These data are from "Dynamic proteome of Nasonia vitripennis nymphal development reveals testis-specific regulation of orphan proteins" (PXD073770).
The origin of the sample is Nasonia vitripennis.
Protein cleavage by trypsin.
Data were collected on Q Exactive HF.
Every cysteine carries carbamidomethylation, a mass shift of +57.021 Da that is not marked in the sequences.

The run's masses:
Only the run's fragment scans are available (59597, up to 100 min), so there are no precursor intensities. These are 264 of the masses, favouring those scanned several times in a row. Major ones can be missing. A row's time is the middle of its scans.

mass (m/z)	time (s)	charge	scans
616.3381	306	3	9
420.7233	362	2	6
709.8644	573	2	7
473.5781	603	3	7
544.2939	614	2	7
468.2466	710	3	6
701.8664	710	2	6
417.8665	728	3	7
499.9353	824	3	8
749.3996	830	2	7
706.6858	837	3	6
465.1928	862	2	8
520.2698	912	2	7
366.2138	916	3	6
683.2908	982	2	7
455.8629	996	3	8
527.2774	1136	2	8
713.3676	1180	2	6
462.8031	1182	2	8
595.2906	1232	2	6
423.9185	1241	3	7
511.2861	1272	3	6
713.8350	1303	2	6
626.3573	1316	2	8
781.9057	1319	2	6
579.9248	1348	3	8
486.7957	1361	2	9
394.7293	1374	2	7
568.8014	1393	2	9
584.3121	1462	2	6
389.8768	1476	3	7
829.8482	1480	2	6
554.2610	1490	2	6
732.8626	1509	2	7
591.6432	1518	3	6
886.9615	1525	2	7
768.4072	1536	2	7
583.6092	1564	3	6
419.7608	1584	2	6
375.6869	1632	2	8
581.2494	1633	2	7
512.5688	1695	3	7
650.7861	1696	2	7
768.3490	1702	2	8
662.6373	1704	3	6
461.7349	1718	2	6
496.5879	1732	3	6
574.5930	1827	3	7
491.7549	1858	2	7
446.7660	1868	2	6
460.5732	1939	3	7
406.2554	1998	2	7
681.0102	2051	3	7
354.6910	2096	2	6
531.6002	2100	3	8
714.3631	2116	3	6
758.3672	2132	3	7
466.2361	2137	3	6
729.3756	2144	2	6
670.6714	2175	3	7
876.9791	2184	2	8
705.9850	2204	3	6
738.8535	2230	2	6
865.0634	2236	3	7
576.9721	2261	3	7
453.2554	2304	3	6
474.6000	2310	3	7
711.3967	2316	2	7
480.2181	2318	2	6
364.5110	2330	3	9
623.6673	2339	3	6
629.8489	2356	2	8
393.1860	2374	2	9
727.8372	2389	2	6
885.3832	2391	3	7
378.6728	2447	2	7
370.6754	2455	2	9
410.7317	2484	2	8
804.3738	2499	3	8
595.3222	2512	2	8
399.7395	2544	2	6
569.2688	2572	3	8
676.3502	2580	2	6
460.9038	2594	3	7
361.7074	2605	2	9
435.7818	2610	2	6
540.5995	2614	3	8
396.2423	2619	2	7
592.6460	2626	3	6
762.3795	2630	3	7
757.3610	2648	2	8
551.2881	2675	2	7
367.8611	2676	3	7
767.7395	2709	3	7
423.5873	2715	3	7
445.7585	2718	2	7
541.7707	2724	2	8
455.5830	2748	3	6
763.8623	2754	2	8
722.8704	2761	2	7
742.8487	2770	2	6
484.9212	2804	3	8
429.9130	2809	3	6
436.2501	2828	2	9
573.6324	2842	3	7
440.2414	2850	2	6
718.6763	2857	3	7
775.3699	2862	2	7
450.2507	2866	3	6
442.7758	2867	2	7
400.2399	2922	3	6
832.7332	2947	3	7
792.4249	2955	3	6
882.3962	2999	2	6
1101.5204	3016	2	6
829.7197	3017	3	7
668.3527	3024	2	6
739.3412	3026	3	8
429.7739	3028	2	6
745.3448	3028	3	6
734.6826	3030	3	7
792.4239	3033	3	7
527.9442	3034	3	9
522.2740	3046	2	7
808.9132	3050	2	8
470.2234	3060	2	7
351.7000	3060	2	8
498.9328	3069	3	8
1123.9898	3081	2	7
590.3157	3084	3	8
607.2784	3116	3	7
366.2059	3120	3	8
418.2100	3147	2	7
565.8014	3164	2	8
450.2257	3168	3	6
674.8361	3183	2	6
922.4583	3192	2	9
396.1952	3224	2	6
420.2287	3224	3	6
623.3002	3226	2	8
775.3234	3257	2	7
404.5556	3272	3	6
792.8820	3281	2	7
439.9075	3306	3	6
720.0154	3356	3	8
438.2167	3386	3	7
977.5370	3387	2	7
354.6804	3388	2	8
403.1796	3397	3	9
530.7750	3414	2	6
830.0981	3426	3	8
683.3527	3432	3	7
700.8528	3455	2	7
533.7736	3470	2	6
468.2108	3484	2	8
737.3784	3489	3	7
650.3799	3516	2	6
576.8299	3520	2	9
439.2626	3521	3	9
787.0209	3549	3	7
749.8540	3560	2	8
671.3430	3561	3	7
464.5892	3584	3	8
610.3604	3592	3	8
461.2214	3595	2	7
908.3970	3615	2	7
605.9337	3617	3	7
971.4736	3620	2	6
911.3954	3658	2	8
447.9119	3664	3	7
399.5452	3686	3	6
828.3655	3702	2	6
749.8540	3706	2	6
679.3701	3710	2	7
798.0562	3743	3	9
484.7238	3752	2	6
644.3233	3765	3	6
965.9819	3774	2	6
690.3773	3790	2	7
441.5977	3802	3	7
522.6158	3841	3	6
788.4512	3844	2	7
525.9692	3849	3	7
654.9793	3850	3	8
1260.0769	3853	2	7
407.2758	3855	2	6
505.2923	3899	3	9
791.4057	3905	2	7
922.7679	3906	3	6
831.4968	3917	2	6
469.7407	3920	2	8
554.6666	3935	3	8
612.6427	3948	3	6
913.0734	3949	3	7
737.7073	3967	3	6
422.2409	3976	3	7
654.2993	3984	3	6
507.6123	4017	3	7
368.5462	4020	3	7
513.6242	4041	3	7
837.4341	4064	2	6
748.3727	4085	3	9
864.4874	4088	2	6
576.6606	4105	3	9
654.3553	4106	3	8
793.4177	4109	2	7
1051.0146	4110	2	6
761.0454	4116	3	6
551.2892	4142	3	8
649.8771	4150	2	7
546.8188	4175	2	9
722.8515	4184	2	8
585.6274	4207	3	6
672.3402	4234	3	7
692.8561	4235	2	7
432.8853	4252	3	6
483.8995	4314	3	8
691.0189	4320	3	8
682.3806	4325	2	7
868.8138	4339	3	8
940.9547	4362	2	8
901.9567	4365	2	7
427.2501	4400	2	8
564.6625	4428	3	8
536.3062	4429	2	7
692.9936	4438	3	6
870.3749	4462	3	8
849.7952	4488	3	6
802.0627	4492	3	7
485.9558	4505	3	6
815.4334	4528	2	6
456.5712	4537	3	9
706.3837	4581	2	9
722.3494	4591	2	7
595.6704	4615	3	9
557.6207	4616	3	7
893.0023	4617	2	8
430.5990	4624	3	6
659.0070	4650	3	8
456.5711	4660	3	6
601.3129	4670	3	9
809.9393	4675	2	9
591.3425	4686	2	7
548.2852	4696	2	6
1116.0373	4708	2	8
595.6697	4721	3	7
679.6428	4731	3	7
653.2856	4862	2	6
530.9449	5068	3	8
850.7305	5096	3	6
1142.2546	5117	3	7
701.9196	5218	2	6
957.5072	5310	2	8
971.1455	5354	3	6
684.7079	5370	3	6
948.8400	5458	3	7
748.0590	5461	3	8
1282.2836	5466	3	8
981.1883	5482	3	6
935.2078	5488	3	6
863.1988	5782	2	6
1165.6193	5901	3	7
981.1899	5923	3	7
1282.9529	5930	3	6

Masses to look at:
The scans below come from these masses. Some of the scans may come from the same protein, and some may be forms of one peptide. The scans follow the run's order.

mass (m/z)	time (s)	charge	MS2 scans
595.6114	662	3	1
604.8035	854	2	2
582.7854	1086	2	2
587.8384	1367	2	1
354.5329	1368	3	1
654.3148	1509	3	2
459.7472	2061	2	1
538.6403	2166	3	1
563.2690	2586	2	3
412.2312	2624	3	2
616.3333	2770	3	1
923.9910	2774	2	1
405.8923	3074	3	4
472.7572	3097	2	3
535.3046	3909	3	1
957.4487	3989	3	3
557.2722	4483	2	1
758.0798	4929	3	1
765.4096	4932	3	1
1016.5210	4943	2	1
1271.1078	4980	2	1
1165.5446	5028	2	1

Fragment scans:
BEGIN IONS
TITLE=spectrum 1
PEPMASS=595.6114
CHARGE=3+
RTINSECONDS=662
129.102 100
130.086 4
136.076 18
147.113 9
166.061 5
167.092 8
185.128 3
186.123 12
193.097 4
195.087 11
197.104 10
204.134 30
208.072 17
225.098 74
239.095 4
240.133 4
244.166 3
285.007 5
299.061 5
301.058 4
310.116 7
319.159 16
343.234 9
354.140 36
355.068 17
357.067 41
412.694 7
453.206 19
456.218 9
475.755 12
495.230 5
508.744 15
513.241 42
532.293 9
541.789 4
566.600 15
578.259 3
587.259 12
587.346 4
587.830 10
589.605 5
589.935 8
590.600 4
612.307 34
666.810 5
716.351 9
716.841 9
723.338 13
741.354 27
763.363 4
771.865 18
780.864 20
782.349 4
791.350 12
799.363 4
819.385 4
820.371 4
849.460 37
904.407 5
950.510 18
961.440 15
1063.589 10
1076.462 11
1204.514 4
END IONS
Peaks accounted for: 147.11 (y1); 204.13 (y2); 319.16 (y3); 456.22 (y4); 513.24 (y5); 612.31 (y6); 741.35 (y7); 904.41 (y8); 961.44 (y9); 1076.46 (y10); 1204.51 (y11); 666.81 (y12++); 716.35 (y13++); 780.86 (y14++); 566.60 (y15+++); 225.10 (b2); 354.14 (b3); 453.21 (b4); 412.69 (b7++); 587.26 (b10++); 791.35 (b14++); 129.10 (y1-H2O); 130.09 (y1-NH3); 186.12 (y2-H2O); 495.23 (y5-H2O); 723.34 (y7-H2O); 771.87 (y14-H2O++); 578.26 (b10-H2O++); 782.35 (b14-H2O++); 197.10 (a2); 589.61 (precursor-H2O+++); 589.94 (precursor-NH3+++); 167.09 (int GH-CO); 195.09 (int GH); 310.12 (int GHD); 136.08 (imm. Y)
Rank 1: SHEVKQDGYEVGHDGK
Probability: 99%
Source protein: Serine/threonine-protein phosphatase 5 (100119577, A0A7M7J009)

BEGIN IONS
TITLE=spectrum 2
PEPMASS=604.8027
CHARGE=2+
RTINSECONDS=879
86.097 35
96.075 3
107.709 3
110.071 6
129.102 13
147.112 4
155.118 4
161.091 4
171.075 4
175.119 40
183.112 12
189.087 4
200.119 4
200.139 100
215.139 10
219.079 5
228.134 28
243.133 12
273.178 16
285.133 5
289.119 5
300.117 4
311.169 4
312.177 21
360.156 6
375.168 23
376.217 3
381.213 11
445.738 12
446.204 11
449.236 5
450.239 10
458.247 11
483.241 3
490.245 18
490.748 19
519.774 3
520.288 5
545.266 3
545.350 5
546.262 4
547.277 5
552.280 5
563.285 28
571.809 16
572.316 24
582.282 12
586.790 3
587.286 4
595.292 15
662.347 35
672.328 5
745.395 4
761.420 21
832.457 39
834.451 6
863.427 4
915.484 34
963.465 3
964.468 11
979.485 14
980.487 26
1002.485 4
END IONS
Peaks accounted for: no ion series assigned
Rank 1: none found
Seems to contain ions of: NIM(ox)AVVNHHR (2+, m/z 603.81): 175.12 (y1); 228.13 (b2); 312.18 (y2); 375.17 (b3); 446.20 (b4); 449.24 (y3); 662.35 (y5); 761.42 (y6); 832.46 (y7); 979.49 (y8)

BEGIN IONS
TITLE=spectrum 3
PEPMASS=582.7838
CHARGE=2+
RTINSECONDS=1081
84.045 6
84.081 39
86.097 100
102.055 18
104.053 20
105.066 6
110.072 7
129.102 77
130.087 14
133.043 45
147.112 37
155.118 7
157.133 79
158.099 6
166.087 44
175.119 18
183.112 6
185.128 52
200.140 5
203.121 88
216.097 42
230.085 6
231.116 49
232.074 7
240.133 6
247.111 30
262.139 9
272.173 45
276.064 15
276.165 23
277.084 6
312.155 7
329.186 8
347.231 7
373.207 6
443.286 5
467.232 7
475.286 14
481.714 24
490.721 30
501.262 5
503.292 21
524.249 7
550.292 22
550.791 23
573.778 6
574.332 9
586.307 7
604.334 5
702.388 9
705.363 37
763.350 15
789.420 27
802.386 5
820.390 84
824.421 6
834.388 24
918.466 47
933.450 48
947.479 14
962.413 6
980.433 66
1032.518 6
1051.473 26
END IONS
Peaks accounted for: 147.11 (y1); 347.23 (y3); 475.29 (y4); 604.33 (y5); 980.43 (y8); 490.72 (y8++); 1051.47 (y9); 185.13 (b2); 129.10 (y1-H2O); 130.09 (y1-NH3); 802.39 (y7-H2O); 962.41 (y8-H2O); 481.71 (y8-H2O++); 157.13 (a2); 573.78 (precursor-H2O++); 84.05 (imm. E-H2O); 84.08 (imm. K-NH3); 86.10 (imm. L/I); 102.06 (imm. E); 133.04 (imm. C(cam))
Rank 1: LACDTEQTVK
Probability: 99%
Source protein: Protein VAC14 homolog (100122350, A0A7M7G7B4)
Apparently also in the isolation window: VM(ox)ESQASLQR (2+, m/z 582.79): 175.12 (y1); 247.11 (b2); 503.29 (y4); 574.33 (y5); 702.39 (y6); 789.42 (y7); 918.47 (y8)

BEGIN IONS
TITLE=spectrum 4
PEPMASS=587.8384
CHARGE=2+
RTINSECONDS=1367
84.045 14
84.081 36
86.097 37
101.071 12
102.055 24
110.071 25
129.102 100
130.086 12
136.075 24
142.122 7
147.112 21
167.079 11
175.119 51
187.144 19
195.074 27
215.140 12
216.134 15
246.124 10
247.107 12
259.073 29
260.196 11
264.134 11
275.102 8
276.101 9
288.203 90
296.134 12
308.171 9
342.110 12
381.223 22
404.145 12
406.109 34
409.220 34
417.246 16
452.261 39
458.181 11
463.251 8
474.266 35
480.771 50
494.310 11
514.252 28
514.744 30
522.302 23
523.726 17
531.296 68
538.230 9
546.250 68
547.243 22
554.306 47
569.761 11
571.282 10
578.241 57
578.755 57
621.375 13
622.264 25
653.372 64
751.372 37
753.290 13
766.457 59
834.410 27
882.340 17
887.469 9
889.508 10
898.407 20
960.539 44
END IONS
Peaks accounted for: 175.12 (y1); 288.20 (y2); 417.25 (y3); 554.31 (y4); 653.37 (y5); 766.46 (y6); 452.26 (y7++); 960.54 (y8); 480.77 (y8++); 531.30 (y9++); 215.14 (b2); 409.22 (b4); 522.30 (b5); 621.38 (b6); 887.47 (b8); 187.14 (a2); 381.22 (a4); 494.31 (a5); 296.13 (int TGH); 308.17 (int GHL); 84.05 (imm. E-H2O); 86.10 (imm. L/I); 102.06 (imm. E); 110.07 (imm. H)
Rank 1: ITGHLVHELR
Probability: 99%
Source protein: Uncharacterized protein (100115937, A0A7M7GG25)

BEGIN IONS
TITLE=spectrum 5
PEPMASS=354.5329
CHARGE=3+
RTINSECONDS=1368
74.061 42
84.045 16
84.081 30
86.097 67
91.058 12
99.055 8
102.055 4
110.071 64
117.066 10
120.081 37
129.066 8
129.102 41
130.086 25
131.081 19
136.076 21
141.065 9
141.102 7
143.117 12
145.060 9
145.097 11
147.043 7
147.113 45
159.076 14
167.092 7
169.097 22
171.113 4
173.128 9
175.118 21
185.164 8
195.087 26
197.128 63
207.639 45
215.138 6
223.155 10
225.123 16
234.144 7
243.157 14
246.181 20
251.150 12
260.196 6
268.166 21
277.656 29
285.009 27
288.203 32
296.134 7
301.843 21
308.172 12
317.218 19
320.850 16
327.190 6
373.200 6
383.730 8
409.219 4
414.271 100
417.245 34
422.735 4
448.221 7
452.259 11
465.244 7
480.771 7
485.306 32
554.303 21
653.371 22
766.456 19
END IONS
Relative to scan 4, the neutral mass is about 113.09 Da lighter. The peaks in common include scan 4's y1, y2, y3, y4, y5, y6, y7++ and y8++. Shifted by that mass: scan 4's b4 to 296.13 (b3 here), b5 to 409.22 (b4 here).
Peaks accounted for: 175.12 (y1); 288.20 (y2); 417.25 (y3); 554.30 (y4); 277.66 (y4++); 653.37 (y5); 327.19 (y5++); 766.46 (y6); 383.73 (y6++); 452.26 (y7++); 301.84 (y7+++); 480.77 (y8++); 320.85 (y8+++); 159.08 (b2); 296.13 (b3); 409.22 (b4); 141.07 (b2-H2O); 74.06 (a1); 131.08 (a2); 308.17 (int GHL); 84.05 (imm. E-H2O); 86.10 (imm. L/I); 102.06 (imm. E); 110.07 (imm. H)
Rank 1: TGHLVHELR
Probability: 99%
Source protein: Uncharacterized protein (100115937, A0A7M7GG25)

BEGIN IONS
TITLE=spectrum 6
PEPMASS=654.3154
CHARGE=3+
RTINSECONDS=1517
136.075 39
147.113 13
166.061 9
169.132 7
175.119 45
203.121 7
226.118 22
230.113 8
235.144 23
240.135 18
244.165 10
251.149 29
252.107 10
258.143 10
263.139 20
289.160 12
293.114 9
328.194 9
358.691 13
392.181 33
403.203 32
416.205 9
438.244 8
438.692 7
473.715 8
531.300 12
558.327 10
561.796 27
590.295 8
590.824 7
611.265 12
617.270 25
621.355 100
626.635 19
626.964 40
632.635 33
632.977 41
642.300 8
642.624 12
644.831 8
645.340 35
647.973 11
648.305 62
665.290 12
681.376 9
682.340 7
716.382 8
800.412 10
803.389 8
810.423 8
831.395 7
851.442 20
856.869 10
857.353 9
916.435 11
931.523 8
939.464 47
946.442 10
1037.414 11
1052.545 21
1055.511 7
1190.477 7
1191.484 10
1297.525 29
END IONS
Peaks accounted for: 175.12 (y1); 289.16 (y3); 403.20 (y4); 531.30 (y5); 645.34 (y6); 716.38 (y7); 358.69 (y7++); 831.40 (y8); 416.21 (y8++); 946.44 (y9); 473.72 (y9++); 916.44 (y16++); 438.24 (b4-NH3); 682.34 (b6-NH3); 632.64 (precursor-CH4SO+++); 647.97 (precursor-H2O+++); 648.31 (precursor-NH3+++)
Rank 1: QGIRPM(ox)WEDDANKNGGR with an M+1 precursor
Probability: 80%
Other possibilities: QGIRPMW(ox)EDDANKNGGR with an M+1 precursor 10%
The fragments leave the site open.
Source protein: eIF-4F 25 kDa subunit (A0A7M7T744)

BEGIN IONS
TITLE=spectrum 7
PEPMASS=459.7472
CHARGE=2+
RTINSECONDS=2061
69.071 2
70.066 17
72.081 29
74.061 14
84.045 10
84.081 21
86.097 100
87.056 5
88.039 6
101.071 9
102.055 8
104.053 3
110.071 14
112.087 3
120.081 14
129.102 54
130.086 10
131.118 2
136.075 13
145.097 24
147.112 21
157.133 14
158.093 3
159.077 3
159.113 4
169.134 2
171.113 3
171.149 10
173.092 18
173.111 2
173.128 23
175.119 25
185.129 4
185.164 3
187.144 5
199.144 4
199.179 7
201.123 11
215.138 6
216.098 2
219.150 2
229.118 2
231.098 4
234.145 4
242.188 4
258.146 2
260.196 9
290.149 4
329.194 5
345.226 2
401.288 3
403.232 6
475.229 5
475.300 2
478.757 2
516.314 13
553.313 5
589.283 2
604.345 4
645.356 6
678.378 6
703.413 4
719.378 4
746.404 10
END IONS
Peaks accounted for: 175.12 (y1); 290.15 (y2); 403.23 (y3); 516.31 (y4); 645.36 (y5); 746.40 (y6); 173.09 (b2); 158.09 (y1-NH3); 74.06 (a1); 145.10 (a2); 84.05 (imm. E-H2O); 86.10 (imm. L/I); 88.04 (imm. D); 102.06 (imm. E); 112.09 (imm. R-NH3)
Rank 1: TATELLDR
Probability: 99%
Source protein: Protein VAC14 homolog (100122350, A0A7M7G7B4)

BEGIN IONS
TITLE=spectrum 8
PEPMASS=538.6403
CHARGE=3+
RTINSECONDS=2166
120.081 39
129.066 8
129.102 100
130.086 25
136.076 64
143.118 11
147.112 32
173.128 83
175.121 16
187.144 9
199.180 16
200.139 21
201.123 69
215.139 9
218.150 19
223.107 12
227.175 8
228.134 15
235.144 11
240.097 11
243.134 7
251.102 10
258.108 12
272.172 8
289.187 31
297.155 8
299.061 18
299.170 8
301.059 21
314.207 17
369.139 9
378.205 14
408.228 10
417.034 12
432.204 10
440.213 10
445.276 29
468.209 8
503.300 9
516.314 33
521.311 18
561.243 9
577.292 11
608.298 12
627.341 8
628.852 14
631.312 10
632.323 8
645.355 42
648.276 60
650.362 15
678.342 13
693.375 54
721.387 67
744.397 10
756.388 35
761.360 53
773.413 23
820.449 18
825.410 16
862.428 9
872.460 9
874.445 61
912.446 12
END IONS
Peaks accounted for: no ion series assigned
Rank 1: no peptide assigned
Seems to contain ions of: TVILSECPR (2+, m/z 537.78): 201.12 (b2); 272.17 (y2); 314.21 (b3); 432.20 (y3); 561.24 (y4); 648.28 (y5); 761.36 (y6); 874.45 (y7)

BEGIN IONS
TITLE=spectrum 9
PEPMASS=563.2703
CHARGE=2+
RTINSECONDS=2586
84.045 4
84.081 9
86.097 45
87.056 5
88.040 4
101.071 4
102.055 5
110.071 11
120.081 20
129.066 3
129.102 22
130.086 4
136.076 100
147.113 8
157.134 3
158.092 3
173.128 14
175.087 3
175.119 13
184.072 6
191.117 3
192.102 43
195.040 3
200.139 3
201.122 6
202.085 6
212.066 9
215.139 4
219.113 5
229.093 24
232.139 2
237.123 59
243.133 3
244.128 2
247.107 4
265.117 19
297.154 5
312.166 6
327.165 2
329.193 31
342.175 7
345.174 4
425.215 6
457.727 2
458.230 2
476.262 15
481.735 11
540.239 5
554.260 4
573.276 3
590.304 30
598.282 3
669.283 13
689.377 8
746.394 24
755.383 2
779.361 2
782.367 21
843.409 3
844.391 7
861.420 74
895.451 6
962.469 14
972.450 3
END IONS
Peaks accounted for: 175.12 (y1); 425.22 (y3); 540.24 (y4); 669.28 (y5); 782.37 (y6); 895.45 (y7); 229.09 (b2); 342.18 (b3); 158.09 (y1-NH3); 212.07 (b2-NH3); 87.06 (a1); 84.05 (imm. E-H2O); 86.10 (imm. L/I); 88.04 (imm. D); 102.06 (imm. E); 136.08 (imm. Y)
Rank 1: NNILEDSYR with an M+2 precursor
Probability: 90%
Source protein: E3 ubiquitin-protein ligase (A0A7M7Q6U0)

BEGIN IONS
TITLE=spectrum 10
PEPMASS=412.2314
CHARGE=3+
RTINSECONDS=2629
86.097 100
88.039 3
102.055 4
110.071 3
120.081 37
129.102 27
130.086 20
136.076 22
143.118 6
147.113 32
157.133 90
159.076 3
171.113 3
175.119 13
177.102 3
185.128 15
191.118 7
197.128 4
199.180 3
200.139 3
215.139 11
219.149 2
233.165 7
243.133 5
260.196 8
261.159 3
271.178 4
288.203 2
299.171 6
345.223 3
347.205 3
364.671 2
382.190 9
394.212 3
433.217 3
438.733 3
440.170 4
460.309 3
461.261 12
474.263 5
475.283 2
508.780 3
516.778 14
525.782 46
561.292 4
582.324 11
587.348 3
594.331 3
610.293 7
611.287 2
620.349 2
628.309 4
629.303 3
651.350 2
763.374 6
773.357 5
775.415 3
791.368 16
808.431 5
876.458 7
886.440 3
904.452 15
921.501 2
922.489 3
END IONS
Peaks accounted for: 147.11 (y1); 260.20 (y2); 347.21 (y5++); 808.43 (y6); 461.26 (y7++); 525.78 (y8++); 582.32 (y9++); 185.13 (b2); 129.10 (y1-H2O); 130.09 (y1-NH3); 516.78 (y8-H2O++); 157.13 (a2); 215.14 (int IE-CO); 243.13 (int IE); 86.10 (imm. L/I); 88.04 (imm. D); 102.06 (imm. E); 136.08 (imm. Y)
Rank 1: AIELDRNYLK
Probability: 99%
Source protein: Serine/threonine-protein phosphatase 5 (100119577, A0A7M7J009)

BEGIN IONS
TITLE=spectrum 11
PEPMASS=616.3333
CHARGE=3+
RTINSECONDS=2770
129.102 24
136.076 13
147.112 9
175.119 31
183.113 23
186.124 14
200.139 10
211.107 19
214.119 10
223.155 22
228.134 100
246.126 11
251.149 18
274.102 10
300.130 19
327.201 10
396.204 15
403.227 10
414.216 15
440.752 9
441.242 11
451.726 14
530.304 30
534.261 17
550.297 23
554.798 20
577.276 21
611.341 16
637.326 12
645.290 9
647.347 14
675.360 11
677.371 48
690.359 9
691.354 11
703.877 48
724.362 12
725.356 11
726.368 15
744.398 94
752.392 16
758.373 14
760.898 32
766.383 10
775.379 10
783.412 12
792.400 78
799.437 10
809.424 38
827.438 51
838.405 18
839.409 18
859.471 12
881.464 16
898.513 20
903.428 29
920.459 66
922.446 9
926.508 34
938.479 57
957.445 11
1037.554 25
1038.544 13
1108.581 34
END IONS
Peaks accounted for: 175.12 (y1); 534.26 (y6); 647.35 (y7); 744.40 (y8); 881.46 (y9); 938.48 (y10); 1037.55 (y11); 1108.58 (y12); 554.80 (y12++); 611.34 (y13++); 675.36 (y15++); 703.88 (y16++); 760.90 (y17++); 228.13 (b2); 327.20 (b3); 441.24 (b4); 920.46 (y10-H2O); 752.39 (y17-NH3++); 211.11 (b2-NH3); 677.37 (b15-NH3++); 200.14 (a2); 186.12 (int NV-CO); 214.12 (int NV); 300.13 (int NGGA)
Rank 1: LNVNGGAIAVGHPLGASGSR
Probability: 99%
Source protein: Uncharacterized protein (100115937, A0A7M7GG25)

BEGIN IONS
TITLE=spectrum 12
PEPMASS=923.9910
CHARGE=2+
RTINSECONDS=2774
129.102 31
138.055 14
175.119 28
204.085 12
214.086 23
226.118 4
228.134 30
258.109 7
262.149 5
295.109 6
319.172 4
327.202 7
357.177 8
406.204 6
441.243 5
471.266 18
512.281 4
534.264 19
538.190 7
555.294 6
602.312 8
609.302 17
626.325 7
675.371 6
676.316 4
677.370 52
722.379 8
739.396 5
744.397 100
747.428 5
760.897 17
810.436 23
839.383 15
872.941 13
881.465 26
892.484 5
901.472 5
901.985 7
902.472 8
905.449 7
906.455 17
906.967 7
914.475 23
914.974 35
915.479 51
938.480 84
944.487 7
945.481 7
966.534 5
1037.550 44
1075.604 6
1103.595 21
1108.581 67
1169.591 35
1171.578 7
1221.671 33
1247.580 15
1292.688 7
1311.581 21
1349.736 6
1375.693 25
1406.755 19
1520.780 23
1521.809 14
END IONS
The same neutral mass as scan 11, at another charge and at about the same time. The peaks in common include scan 11's y6, y8, y9, y10, y11, y12, y15++ and y17++.
Peaks accounted for: 175.12 (y1); 262.15 (y2); 319.17 (y3); 406.20 (y4); 534.26 (y6); 744.40 (y8); 881.47 (y9); 938.48 (y10); 1037.55 (y11); 1108.58 (y12); 1221.67 (y13); 1292.69 (y14); 1349.74 (y15); 675.37 (y15++); 1406.76 (y16); 1520.78 (y17); 760.90 (y17++); 228.13 (b2); 327.20 (b3); 441.24 (b4); 555.29 (b6); 626.33 (b7); 739.40 (b8); 810.44 (b9); 966.53 (b11); 1103.60 (b12); 609.30 (b7-NH3); 722.38 (b8-NH3); 892.48 (b10-NH3); 677.37 (b15-NH3++); 1075.60 (a12); 915.48 (precursor-NH3++)
Rank 1: LNVNGGAIAVGHPLGASGSR
Probability: 90%
Source protein: Uncharacterized protein (100115937, A0A7M7GG25)

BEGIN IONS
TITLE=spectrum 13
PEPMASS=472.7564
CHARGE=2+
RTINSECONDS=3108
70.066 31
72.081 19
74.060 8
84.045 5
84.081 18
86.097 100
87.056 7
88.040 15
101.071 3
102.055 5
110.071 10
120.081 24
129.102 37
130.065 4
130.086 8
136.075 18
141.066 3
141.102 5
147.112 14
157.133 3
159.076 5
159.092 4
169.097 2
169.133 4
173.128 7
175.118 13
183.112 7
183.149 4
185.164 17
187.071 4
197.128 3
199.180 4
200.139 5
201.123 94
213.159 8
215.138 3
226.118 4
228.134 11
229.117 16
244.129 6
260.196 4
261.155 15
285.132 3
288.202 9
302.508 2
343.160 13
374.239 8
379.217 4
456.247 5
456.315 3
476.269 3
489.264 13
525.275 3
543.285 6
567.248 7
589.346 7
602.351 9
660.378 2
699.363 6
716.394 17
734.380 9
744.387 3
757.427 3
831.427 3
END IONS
Peaks accounted for: 147.11 (y1); 261.16 (y2); 374.24 (y3); 489.26 (y4); 602.35 (y5); 716.39 (y6); 229.12 (b2); 343.16 (b3); 456.25 (b4); 129.10 (y1-H2O); 130.09 (y1-NH3); 244.13 (y2-NH3); 699.36 (y6-NH3); 88.04 (a1); 201.12 (a2); 200.14 (int LN-CO); 228.13 (int LN); 84.08 (imm. K-NH3); 86.10 (imm. L/I); 87.06 (imm. N)
Rank 1: DLNLDINK
Probability: 99%
Source protein: Uncharacterized protein (100115937, A0A7M7GG25)

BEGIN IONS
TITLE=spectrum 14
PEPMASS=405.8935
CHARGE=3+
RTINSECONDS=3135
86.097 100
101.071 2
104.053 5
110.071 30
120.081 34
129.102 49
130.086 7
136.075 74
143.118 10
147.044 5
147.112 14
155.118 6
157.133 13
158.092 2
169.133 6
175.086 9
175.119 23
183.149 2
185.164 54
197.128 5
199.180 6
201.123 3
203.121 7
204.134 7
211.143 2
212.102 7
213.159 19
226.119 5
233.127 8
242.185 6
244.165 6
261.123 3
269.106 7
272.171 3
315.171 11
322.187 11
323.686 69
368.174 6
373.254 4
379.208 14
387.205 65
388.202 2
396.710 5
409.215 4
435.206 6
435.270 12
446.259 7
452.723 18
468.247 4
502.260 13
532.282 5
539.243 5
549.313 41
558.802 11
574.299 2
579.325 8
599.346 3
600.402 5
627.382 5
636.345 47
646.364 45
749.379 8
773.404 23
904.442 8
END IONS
Peaks accounted for: 175.12 (y1); 409.22 (y3); 579.33 (y5); 636.35 (y6); 773.40 (y7); 387.21 (y7++); 904.44 (y8); 452.72 (y8++); 502.26 (y9++); 558.80 (y10++); 213.16 (b2); 158.09 (y1-NH3); 185.16 (a2); 269.11 (int MH); 368.17 (int VMH); 86.10 (imm. L/I); 104.05 (imm. M); 110.07 (imm. H); 120.08 (imm. F)
Rank 1: VLVMHGGLFSR
Probability: 99%
Source protein: Serine/threonine-protein phosphatase 5 (100119577, A0A7M7J009)

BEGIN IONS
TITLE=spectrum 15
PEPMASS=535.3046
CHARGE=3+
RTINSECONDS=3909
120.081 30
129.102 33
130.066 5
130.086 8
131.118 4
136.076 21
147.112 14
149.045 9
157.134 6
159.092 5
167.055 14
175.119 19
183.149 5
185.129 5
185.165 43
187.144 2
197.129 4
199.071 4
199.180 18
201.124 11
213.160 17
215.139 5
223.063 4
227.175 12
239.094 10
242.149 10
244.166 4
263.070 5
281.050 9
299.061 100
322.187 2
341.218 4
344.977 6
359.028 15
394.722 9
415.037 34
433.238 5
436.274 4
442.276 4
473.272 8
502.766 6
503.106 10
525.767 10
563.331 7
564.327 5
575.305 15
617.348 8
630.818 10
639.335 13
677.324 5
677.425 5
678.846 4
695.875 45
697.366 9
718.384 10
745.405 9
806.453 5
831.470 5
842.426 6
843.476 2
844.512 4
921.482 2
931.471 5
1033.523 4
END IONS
Peaks accounted for: 175.12 (y1); 394.72 (y6++); 525.77 (y8++); 575.31 (y9++); 639.34 (y10++); 695.88 (y11++); 745.41 (y12++); 213.16 (b2); 630.82 (y10-NH3++); 185.17 (a2); 341.22 (int VLQ); 120.08 (imm. F)
Rank 1: LVLQVFDENRLTR with an M+1 precursor
Probability: 99%
Source protein: E3 ubiquitin-protein ligase (A0A7M7Q6U0)

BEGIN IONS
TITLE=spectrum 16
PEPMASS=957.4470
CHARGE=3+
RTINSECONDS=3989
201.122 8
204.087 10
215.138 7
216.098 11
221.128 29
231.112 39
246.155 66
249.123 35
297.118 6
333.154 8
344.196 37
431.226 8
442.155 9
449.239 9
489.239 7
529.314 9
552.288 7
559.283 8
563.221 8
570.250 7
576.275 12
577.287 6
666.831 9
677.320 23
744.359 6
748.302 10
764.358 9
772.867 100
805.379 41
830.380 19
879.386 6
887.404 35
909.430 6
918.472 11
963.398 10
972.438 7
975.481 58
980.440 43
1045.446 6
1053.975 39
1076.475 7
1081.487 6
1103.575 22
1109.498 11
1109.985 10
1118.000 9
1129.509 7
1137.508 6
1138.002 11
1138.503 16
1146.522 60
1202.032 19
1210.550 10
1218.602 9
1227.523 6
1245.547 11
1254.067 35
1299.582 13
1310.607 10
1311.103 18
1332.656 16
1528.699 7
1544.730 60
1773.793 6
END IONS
Peaks accounted for: no ion series assigned
Rank 1: no peptide assigned

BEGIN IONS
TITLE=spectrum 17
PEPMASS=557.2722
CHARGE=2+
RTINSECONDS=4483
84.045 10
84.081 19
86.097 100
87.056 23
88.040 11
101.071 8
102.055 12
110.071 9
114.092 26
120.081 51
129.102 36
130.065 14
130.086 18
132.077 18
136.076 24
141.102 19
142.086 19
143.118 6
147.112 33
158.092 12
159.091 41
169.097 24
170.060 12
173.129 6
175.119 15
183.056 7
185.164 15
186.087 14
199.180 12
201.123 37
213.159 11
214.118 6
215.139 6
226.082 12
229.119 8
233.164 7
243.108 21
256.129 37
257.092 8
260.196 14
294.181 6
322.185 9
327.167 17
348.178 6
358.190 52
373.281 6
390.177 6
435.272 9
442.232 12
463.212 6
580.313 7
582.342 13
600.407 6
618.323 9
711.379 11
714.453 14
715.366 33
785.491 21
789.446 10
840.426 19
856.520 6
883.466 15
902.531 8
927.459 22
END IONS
Peaks accounted for: 175.12 (y1); 322.19 (y2); 435.27 (y3); 582.34 (y4); 711.38 (y5); 840.43 (y6); 927.46 (y7); 158.09 (y1-NH3); 84.05 (imm. E-H2O); 86.10 (imm. L/I); 102.06 (imm. E); 120.08 (imm. F); 159.09 (imm. W)
Rank 1: WSEEFIFR
Probability: 99%
Source protein: E3 ubiquitin-protein ligase (A0A7M7Q6U0)

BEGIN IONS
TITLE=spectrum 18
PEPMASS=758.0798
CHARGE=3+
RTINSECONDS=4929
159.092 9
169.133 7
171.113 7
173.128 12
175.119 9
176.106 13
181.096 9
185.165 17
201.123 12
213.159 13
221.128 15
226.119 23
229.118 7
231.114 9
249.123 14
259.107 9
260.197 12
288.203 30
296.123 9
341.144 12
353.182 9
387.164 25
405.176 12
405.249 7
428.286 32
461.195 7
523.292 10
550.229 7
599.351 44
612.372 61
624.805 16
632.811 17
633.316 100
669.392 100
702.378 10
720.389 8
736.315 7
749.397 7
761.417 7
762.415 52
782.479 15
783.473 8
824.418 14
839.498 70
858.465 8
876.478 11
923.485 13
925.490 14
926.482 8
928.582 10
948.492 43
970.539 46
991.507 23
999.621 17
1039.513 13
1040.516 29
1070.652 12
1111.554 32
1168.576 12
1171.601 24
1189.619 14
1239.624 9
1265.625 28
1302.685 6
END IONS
Peaks accounted for: 260.20 (y2); 428.29 (y4); 612.37 (y6); 669.39 (y7); 782.48 (y8); 839.50 (y9); 970.54 (y10); 213.16 (b2); 720.39 (b7); 876.48 (b9); 991.51 (b10); 1189.62 (b12); 1302.69 (b13); 702.38 (b7-H2O); 858.47 (b9-H2O); 1171.60 (b12-H2O); 185.17 (a2); 353.18 (int PSPA)
Rank 1: LVGYSTVGVDPTIMGIGPSPAIK
Probability: 99%
Source protein: Uncharacterized protein (100115937, A0A7M7GG25)

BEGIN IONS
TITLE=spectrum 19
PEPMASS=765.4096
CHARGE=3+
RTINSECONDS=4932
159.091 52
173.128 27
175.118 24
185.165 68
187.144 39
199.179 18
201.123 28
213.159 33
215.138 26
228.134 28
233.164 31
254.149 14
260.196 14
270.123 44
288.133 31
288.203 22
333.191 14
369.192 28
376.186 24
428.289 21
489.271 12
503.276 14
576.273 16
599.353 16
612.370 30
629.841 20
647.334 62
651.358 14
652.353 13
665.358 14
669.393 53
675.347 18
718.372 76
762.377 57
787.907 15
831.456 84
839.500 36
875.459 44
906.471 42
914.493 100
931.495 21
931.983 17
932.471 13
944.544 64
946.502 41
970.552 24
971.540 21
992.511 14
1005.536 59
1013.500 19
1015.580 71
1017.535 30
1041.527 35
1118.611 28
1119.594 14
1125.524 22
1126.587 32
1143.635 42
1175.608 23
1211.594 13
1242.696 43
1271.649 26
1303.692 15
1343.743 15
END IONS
Against scan 18, this peptide measures about 21.99 Da heavier. The peaks in common include that scan's b2, y2, y4, y6, y7, y9 and y10. Shifted by that mass: scan 18's b10 to 1013.50, b12 to 1211.59.
Peaks accounted for: 260.20 (y2); 428.29 (y4); 612.37 (y6); 669.39 (y7); 839.50 (y9); 970.55 (y10); 787.91 (y16++); 931.50 (y19++); 1041.53 (y21++); 213.16 (b2); 1013.50 (b10); 1211.59 (b12); 185.17 (a2)
Rank 1: LVGYSTVGVDPTIMGIGPSPAIK plus a sodium ion in place of a proton (+21.982 Da), site not determined
Probability: 90%
Source protein: Uncharacterized protein (100115937, A0A7M7GG25)
Apparently also in the isolation window: VVLHNIDDVLGTAAISVDQWK (3+, m/z 765.08): 333.19 (y2); 675.35 (y5); 762.38 (y6); 875.46 (y7); 906.47 (b8); 946.50 (y8); 1005.54 (b9); 1017.54 (y9); 1175.61 (y11)

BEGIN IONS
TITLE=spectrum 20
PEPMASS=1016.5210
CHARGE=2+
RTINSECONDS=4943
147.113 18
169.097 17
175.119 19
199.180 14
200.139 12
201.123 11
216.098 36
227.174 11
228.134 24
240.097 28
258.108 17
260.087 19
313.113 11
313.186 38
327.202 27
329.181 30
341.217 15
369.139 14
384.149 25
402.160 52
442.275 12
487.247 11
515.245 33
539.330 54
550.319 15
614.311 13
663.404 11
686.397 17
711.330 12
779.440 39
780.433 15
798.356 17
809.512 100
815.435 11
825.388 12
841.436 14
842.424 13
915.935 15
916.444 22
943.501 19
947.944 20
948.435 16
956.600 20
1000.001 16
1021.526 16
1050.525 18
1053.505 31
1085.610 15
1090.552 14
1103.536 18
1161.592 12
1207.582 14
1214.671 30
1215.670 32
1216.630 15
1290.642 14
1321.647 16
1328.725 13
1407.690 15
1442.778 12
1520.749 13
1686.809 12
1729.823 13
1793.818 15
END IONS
Peaks accounted for: 147.11 (y1); 809.51 (y7); 1085.61 (y9); 1214.67 (y10); 1442.78 (y12); 258.11 (b2); 240.10 (b2-H2O); 369.14 (b3-H2O); 1215.67 (y10 isotope)
Rank 1: EQETTN(deam)LEEFPPELLIK with an M+1 precursor
Probability: 50%
Other possibilities: EQETTNLEEFPPELLIK with an M+2 precursor 30%
Deamidation and a 13C precursor both add about 1 Da.
Source protein: eIF-4F 25 kDa subunit (A0A7M7T744)

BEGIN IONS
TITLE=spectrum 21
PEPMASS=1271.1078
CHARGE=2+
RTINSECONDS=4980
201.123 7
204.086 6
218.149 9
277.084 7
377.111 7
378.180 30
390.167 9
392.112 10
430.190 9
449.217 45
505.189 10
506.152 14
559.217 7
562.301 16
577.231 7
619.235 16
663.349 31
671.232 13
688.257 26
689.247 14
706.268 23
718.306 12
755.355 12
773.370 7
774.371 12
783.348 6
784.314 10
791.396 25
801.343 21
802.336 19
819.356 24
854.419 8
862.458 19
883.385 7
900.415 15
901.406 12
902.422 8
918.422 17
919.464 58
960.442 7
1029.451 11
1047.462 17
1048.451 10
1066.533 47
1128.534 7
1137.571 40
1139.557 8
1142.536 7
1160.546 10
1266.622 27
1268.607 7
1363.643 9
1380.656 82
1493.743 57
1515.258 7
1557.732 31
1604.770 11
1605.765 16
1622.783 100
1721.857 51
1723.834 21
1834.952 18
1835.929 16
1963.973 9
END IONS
Peaks accounted for: 218.15 (y2); 378.18 (y3); 449.22 (y4); 562.30 (y5); 663.35 (y6); 919.46 (y9); 1066.53 (y10); 1137.57 (y11); 1266.62 (y12); 1380.66 (y13); 1493.74 (y14); 1622.78 (y15); 1721.86 (y16); 1834.95 (y17); 1963.97 (y18); 201.12 (b2); 430.19 (b4); 577.23 (b5); 706.27 (b6); 819.36 (b7); 918.42 (b8); 1047.46 (b9); 1160.55 (b10); 774.37 (y7-NH3); 1363.64 (y13-NH3); 1604.77 (y15-H2O); 1605.77 (y15-NH3); 559.22 (b5-H2O); 688.26 (b6-H2O); 689.25 (b6-NH3); 755.36 (b7-CH4SO); 801.34 (b7-H2O); 802.34 (b7-NH3); 854.42 (b8-CH4SO); 900.42 (b8-H2O); 901.41 (b8-NH3); 1029.45 (b9-H2O); 1142.54 (b10-H2O); 1557.73 (b14-CH4SO); 277.08 (int M(ox)E); 377.11 (int NDM(ox)); 390.17 (int M(ox)EL); 392.11 (int DM(ox)E); 506.15 (int NDM(ox)E)
Rank 1: SLNDM(ox)ELVEINEAFGAQTLACAK with an M+1 precursor
Probability: 99%
Source protein: Uncharacterized protein (100115937, A0A7M7GG25)

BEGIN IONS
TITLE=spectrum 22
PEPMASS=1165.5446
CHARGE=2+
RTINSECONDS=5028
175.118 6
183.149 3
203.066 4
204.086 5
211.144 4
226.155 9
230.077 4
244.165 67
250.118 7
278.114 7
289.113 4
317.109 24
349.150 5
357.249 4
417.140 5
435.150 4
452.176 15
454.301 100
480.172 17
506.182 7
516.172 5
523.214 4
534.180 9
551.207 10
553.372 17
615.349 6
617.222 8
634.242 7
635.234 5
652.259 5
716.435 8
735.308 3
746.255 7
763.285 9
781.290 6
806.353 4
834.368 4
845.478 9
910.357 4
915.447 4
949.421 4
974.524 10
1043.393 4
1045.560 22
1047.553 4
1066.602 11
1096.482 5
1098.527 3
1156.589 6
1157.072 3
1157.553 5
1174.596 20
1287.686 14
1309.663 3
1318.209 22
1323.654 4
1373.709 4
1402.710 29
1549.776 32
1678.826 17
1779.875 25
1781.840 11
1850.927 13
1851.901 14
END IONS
Peaks accounted for: 244.17 (y2); 357.25 (y3); 454.30 (y4); 553.37 (y5); 716.44 (y6); 845.48 (y7); 974.52 (y8); 1045.56 (y9); 1174.60 (y10); 1287.69 (y11); 1402.71 (y12); 1549.78 (y13); 1678.83 (y14); 1779.88 (y15); 1850.93 (y16); 203.07 (b2); 317.11 (b3); 480.17 (b4); 551.21 (b5); 652.26 (b6); 781.29 (b7); 1043.39 (b9); 226.16 (y2-H2O); 1156.59 (y10-H2O); 534.18 (b5-NH3); 634.24 (b6-H2O); 635.23 (b6-NH3); 763.29 (b7-H2O); 910.36 (b8-H2O); 289.11 (a3); 452.18 (a4); 523.21 (a5); 183.15 (int PL-CO); 211.14 (int PL); 230.08 (int DN); 250.12 (int NY-CO); 278.11 (int NY); 349.15 (int NYA)
Rank 1: SDNYATEFDLEAEEYVPLPK
Probability: 99%
Source protein: RuvB-like helicase (A0A7M7QZV2)

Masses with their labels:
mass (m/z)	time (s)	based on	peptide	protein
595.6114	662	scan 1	SHEVKQDGYEVGHDGK	Serine/threonine-protein phosphatase 5 (A0A7M7J009)
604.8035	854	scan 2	unassigned	-
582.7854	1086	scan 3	LACDTEQTVK	Protein VAC14 homolog (A0A7M7G7B4)
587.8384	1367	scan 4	ITGHLVHELR	Uncharacterized protein (A0A7M7GG25)
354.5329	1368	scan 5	TGHLVHELR	Uncharacterized protein (A0A7M7GG25)
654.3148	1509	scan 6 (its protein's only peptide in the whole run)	QGIRPM(ox)WEDDANKNGGR with an M+1 precursor (site uncertain)	eIF-4F 25 kDa subunit (A0A7M7T744) (rests on one peptide)
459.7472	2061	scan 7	TATELLDR	Protein VAC14 homolog (A0A7M7G7B4)
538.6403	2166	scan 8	unassigned	-
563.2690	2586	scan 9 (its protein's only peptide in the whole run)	NNILEDSYR with an M+2 precursor	E3 ubiquitin-protein ligase (A0A7M7Q6U0) (rests on one peptide)
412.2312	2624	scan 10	AIELDRNYLK	Serine/threonine-protein phosphatase 5 (A0A7M7J009)
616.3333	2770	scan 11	LNVNGGAIAVGHPLGASGSR	Uncharacterized protein (A0A7M7GG25)
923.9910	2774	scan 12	LNVNGGAIAVGHPLGASGSR	Uncharacterized protein (A0A7M7GG25)
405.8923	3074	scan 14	VLVMHGGLFSR	Serine/threonine-protein phosphatase 5 (A0A7M7J009)
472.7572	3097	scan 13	DLNLDINK	Uncharacterized protein (A0A7M7GG25)
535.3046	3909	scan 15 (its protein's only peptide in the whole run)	LVLQVFDENRLTR with an M+1 precursor	E3 ubiquitin-protein ligase (A0A7M7Q6U0) (rests on one peptide)
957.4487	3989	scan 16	unassigned	-
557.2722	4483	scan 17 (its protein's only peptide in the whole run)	WSEEFIFR	E3 ubiquitin-protein ligase (A0A7M7Q6U0) (rests on one peptide)
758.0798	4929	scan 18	LVGYSTVGVDPTIMGIGPSPAIK	Uncharacterized protein (A0A7M7GG25)
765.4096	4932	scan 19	LVGYSTVGVDPTIMGIGPSPAIK and a sodium ion in place of a proton (+21.982 Da), position not fixed by the fragments	Uncharacterized protein (A0A7M7GG25)
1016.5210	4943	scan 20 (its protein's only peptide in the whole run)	EQETTN(deam)LEEFPPELLIK with an M+1 precursor (uncertain)	eIF-4F 25 kDa subunit (A0A7M7T744) (rests on one peptide)
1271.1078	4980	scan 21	SLNDM(ox)ELVEINEAFGAQTLACAK with an M+1 precursor	Uncharacterized protein (A0A7M7GG25)
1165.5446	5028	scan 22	SDNYATEFDLEAEEYVPLPK	RuvB-like helicase (A0A7M7QZV2)

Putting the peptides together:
- Scans 1, 10 and 14: 3 peptides of Serine/threonine-protein phosphatase 5 (100119577, A0A7M7J009). These scans cover residues 80-89, 340-350 and 418-433 of its 490 residues.
- Scans 3 and 7: 2 peptides of Protein VAC14 homolog (100122350, A0A7M7G7B4). These scans cover residues 142-159 of its 695 residues.
- Scans 4, 5, 11, 12, 13, 18, 19 and 21: 6 peptides of Uncharacterized protein (100115937, A0A7M7GG25). These scans cover residues 281-303 and 312-372 of its 399 residues.
- Scans 6 and 20: 2 peptides of eIF-4F 25 kDa subunit (A0A7M7T744). These scans cover residues 21-37 and 97-113 of its 218 residues.
- Scans 9, 15 and 17: 3 peptides of E3 ubiquitin-protein ligase (A0A7M7Q6U0). These scans cover residues 114-121, 129-141 and 527-535 of its 877 residues.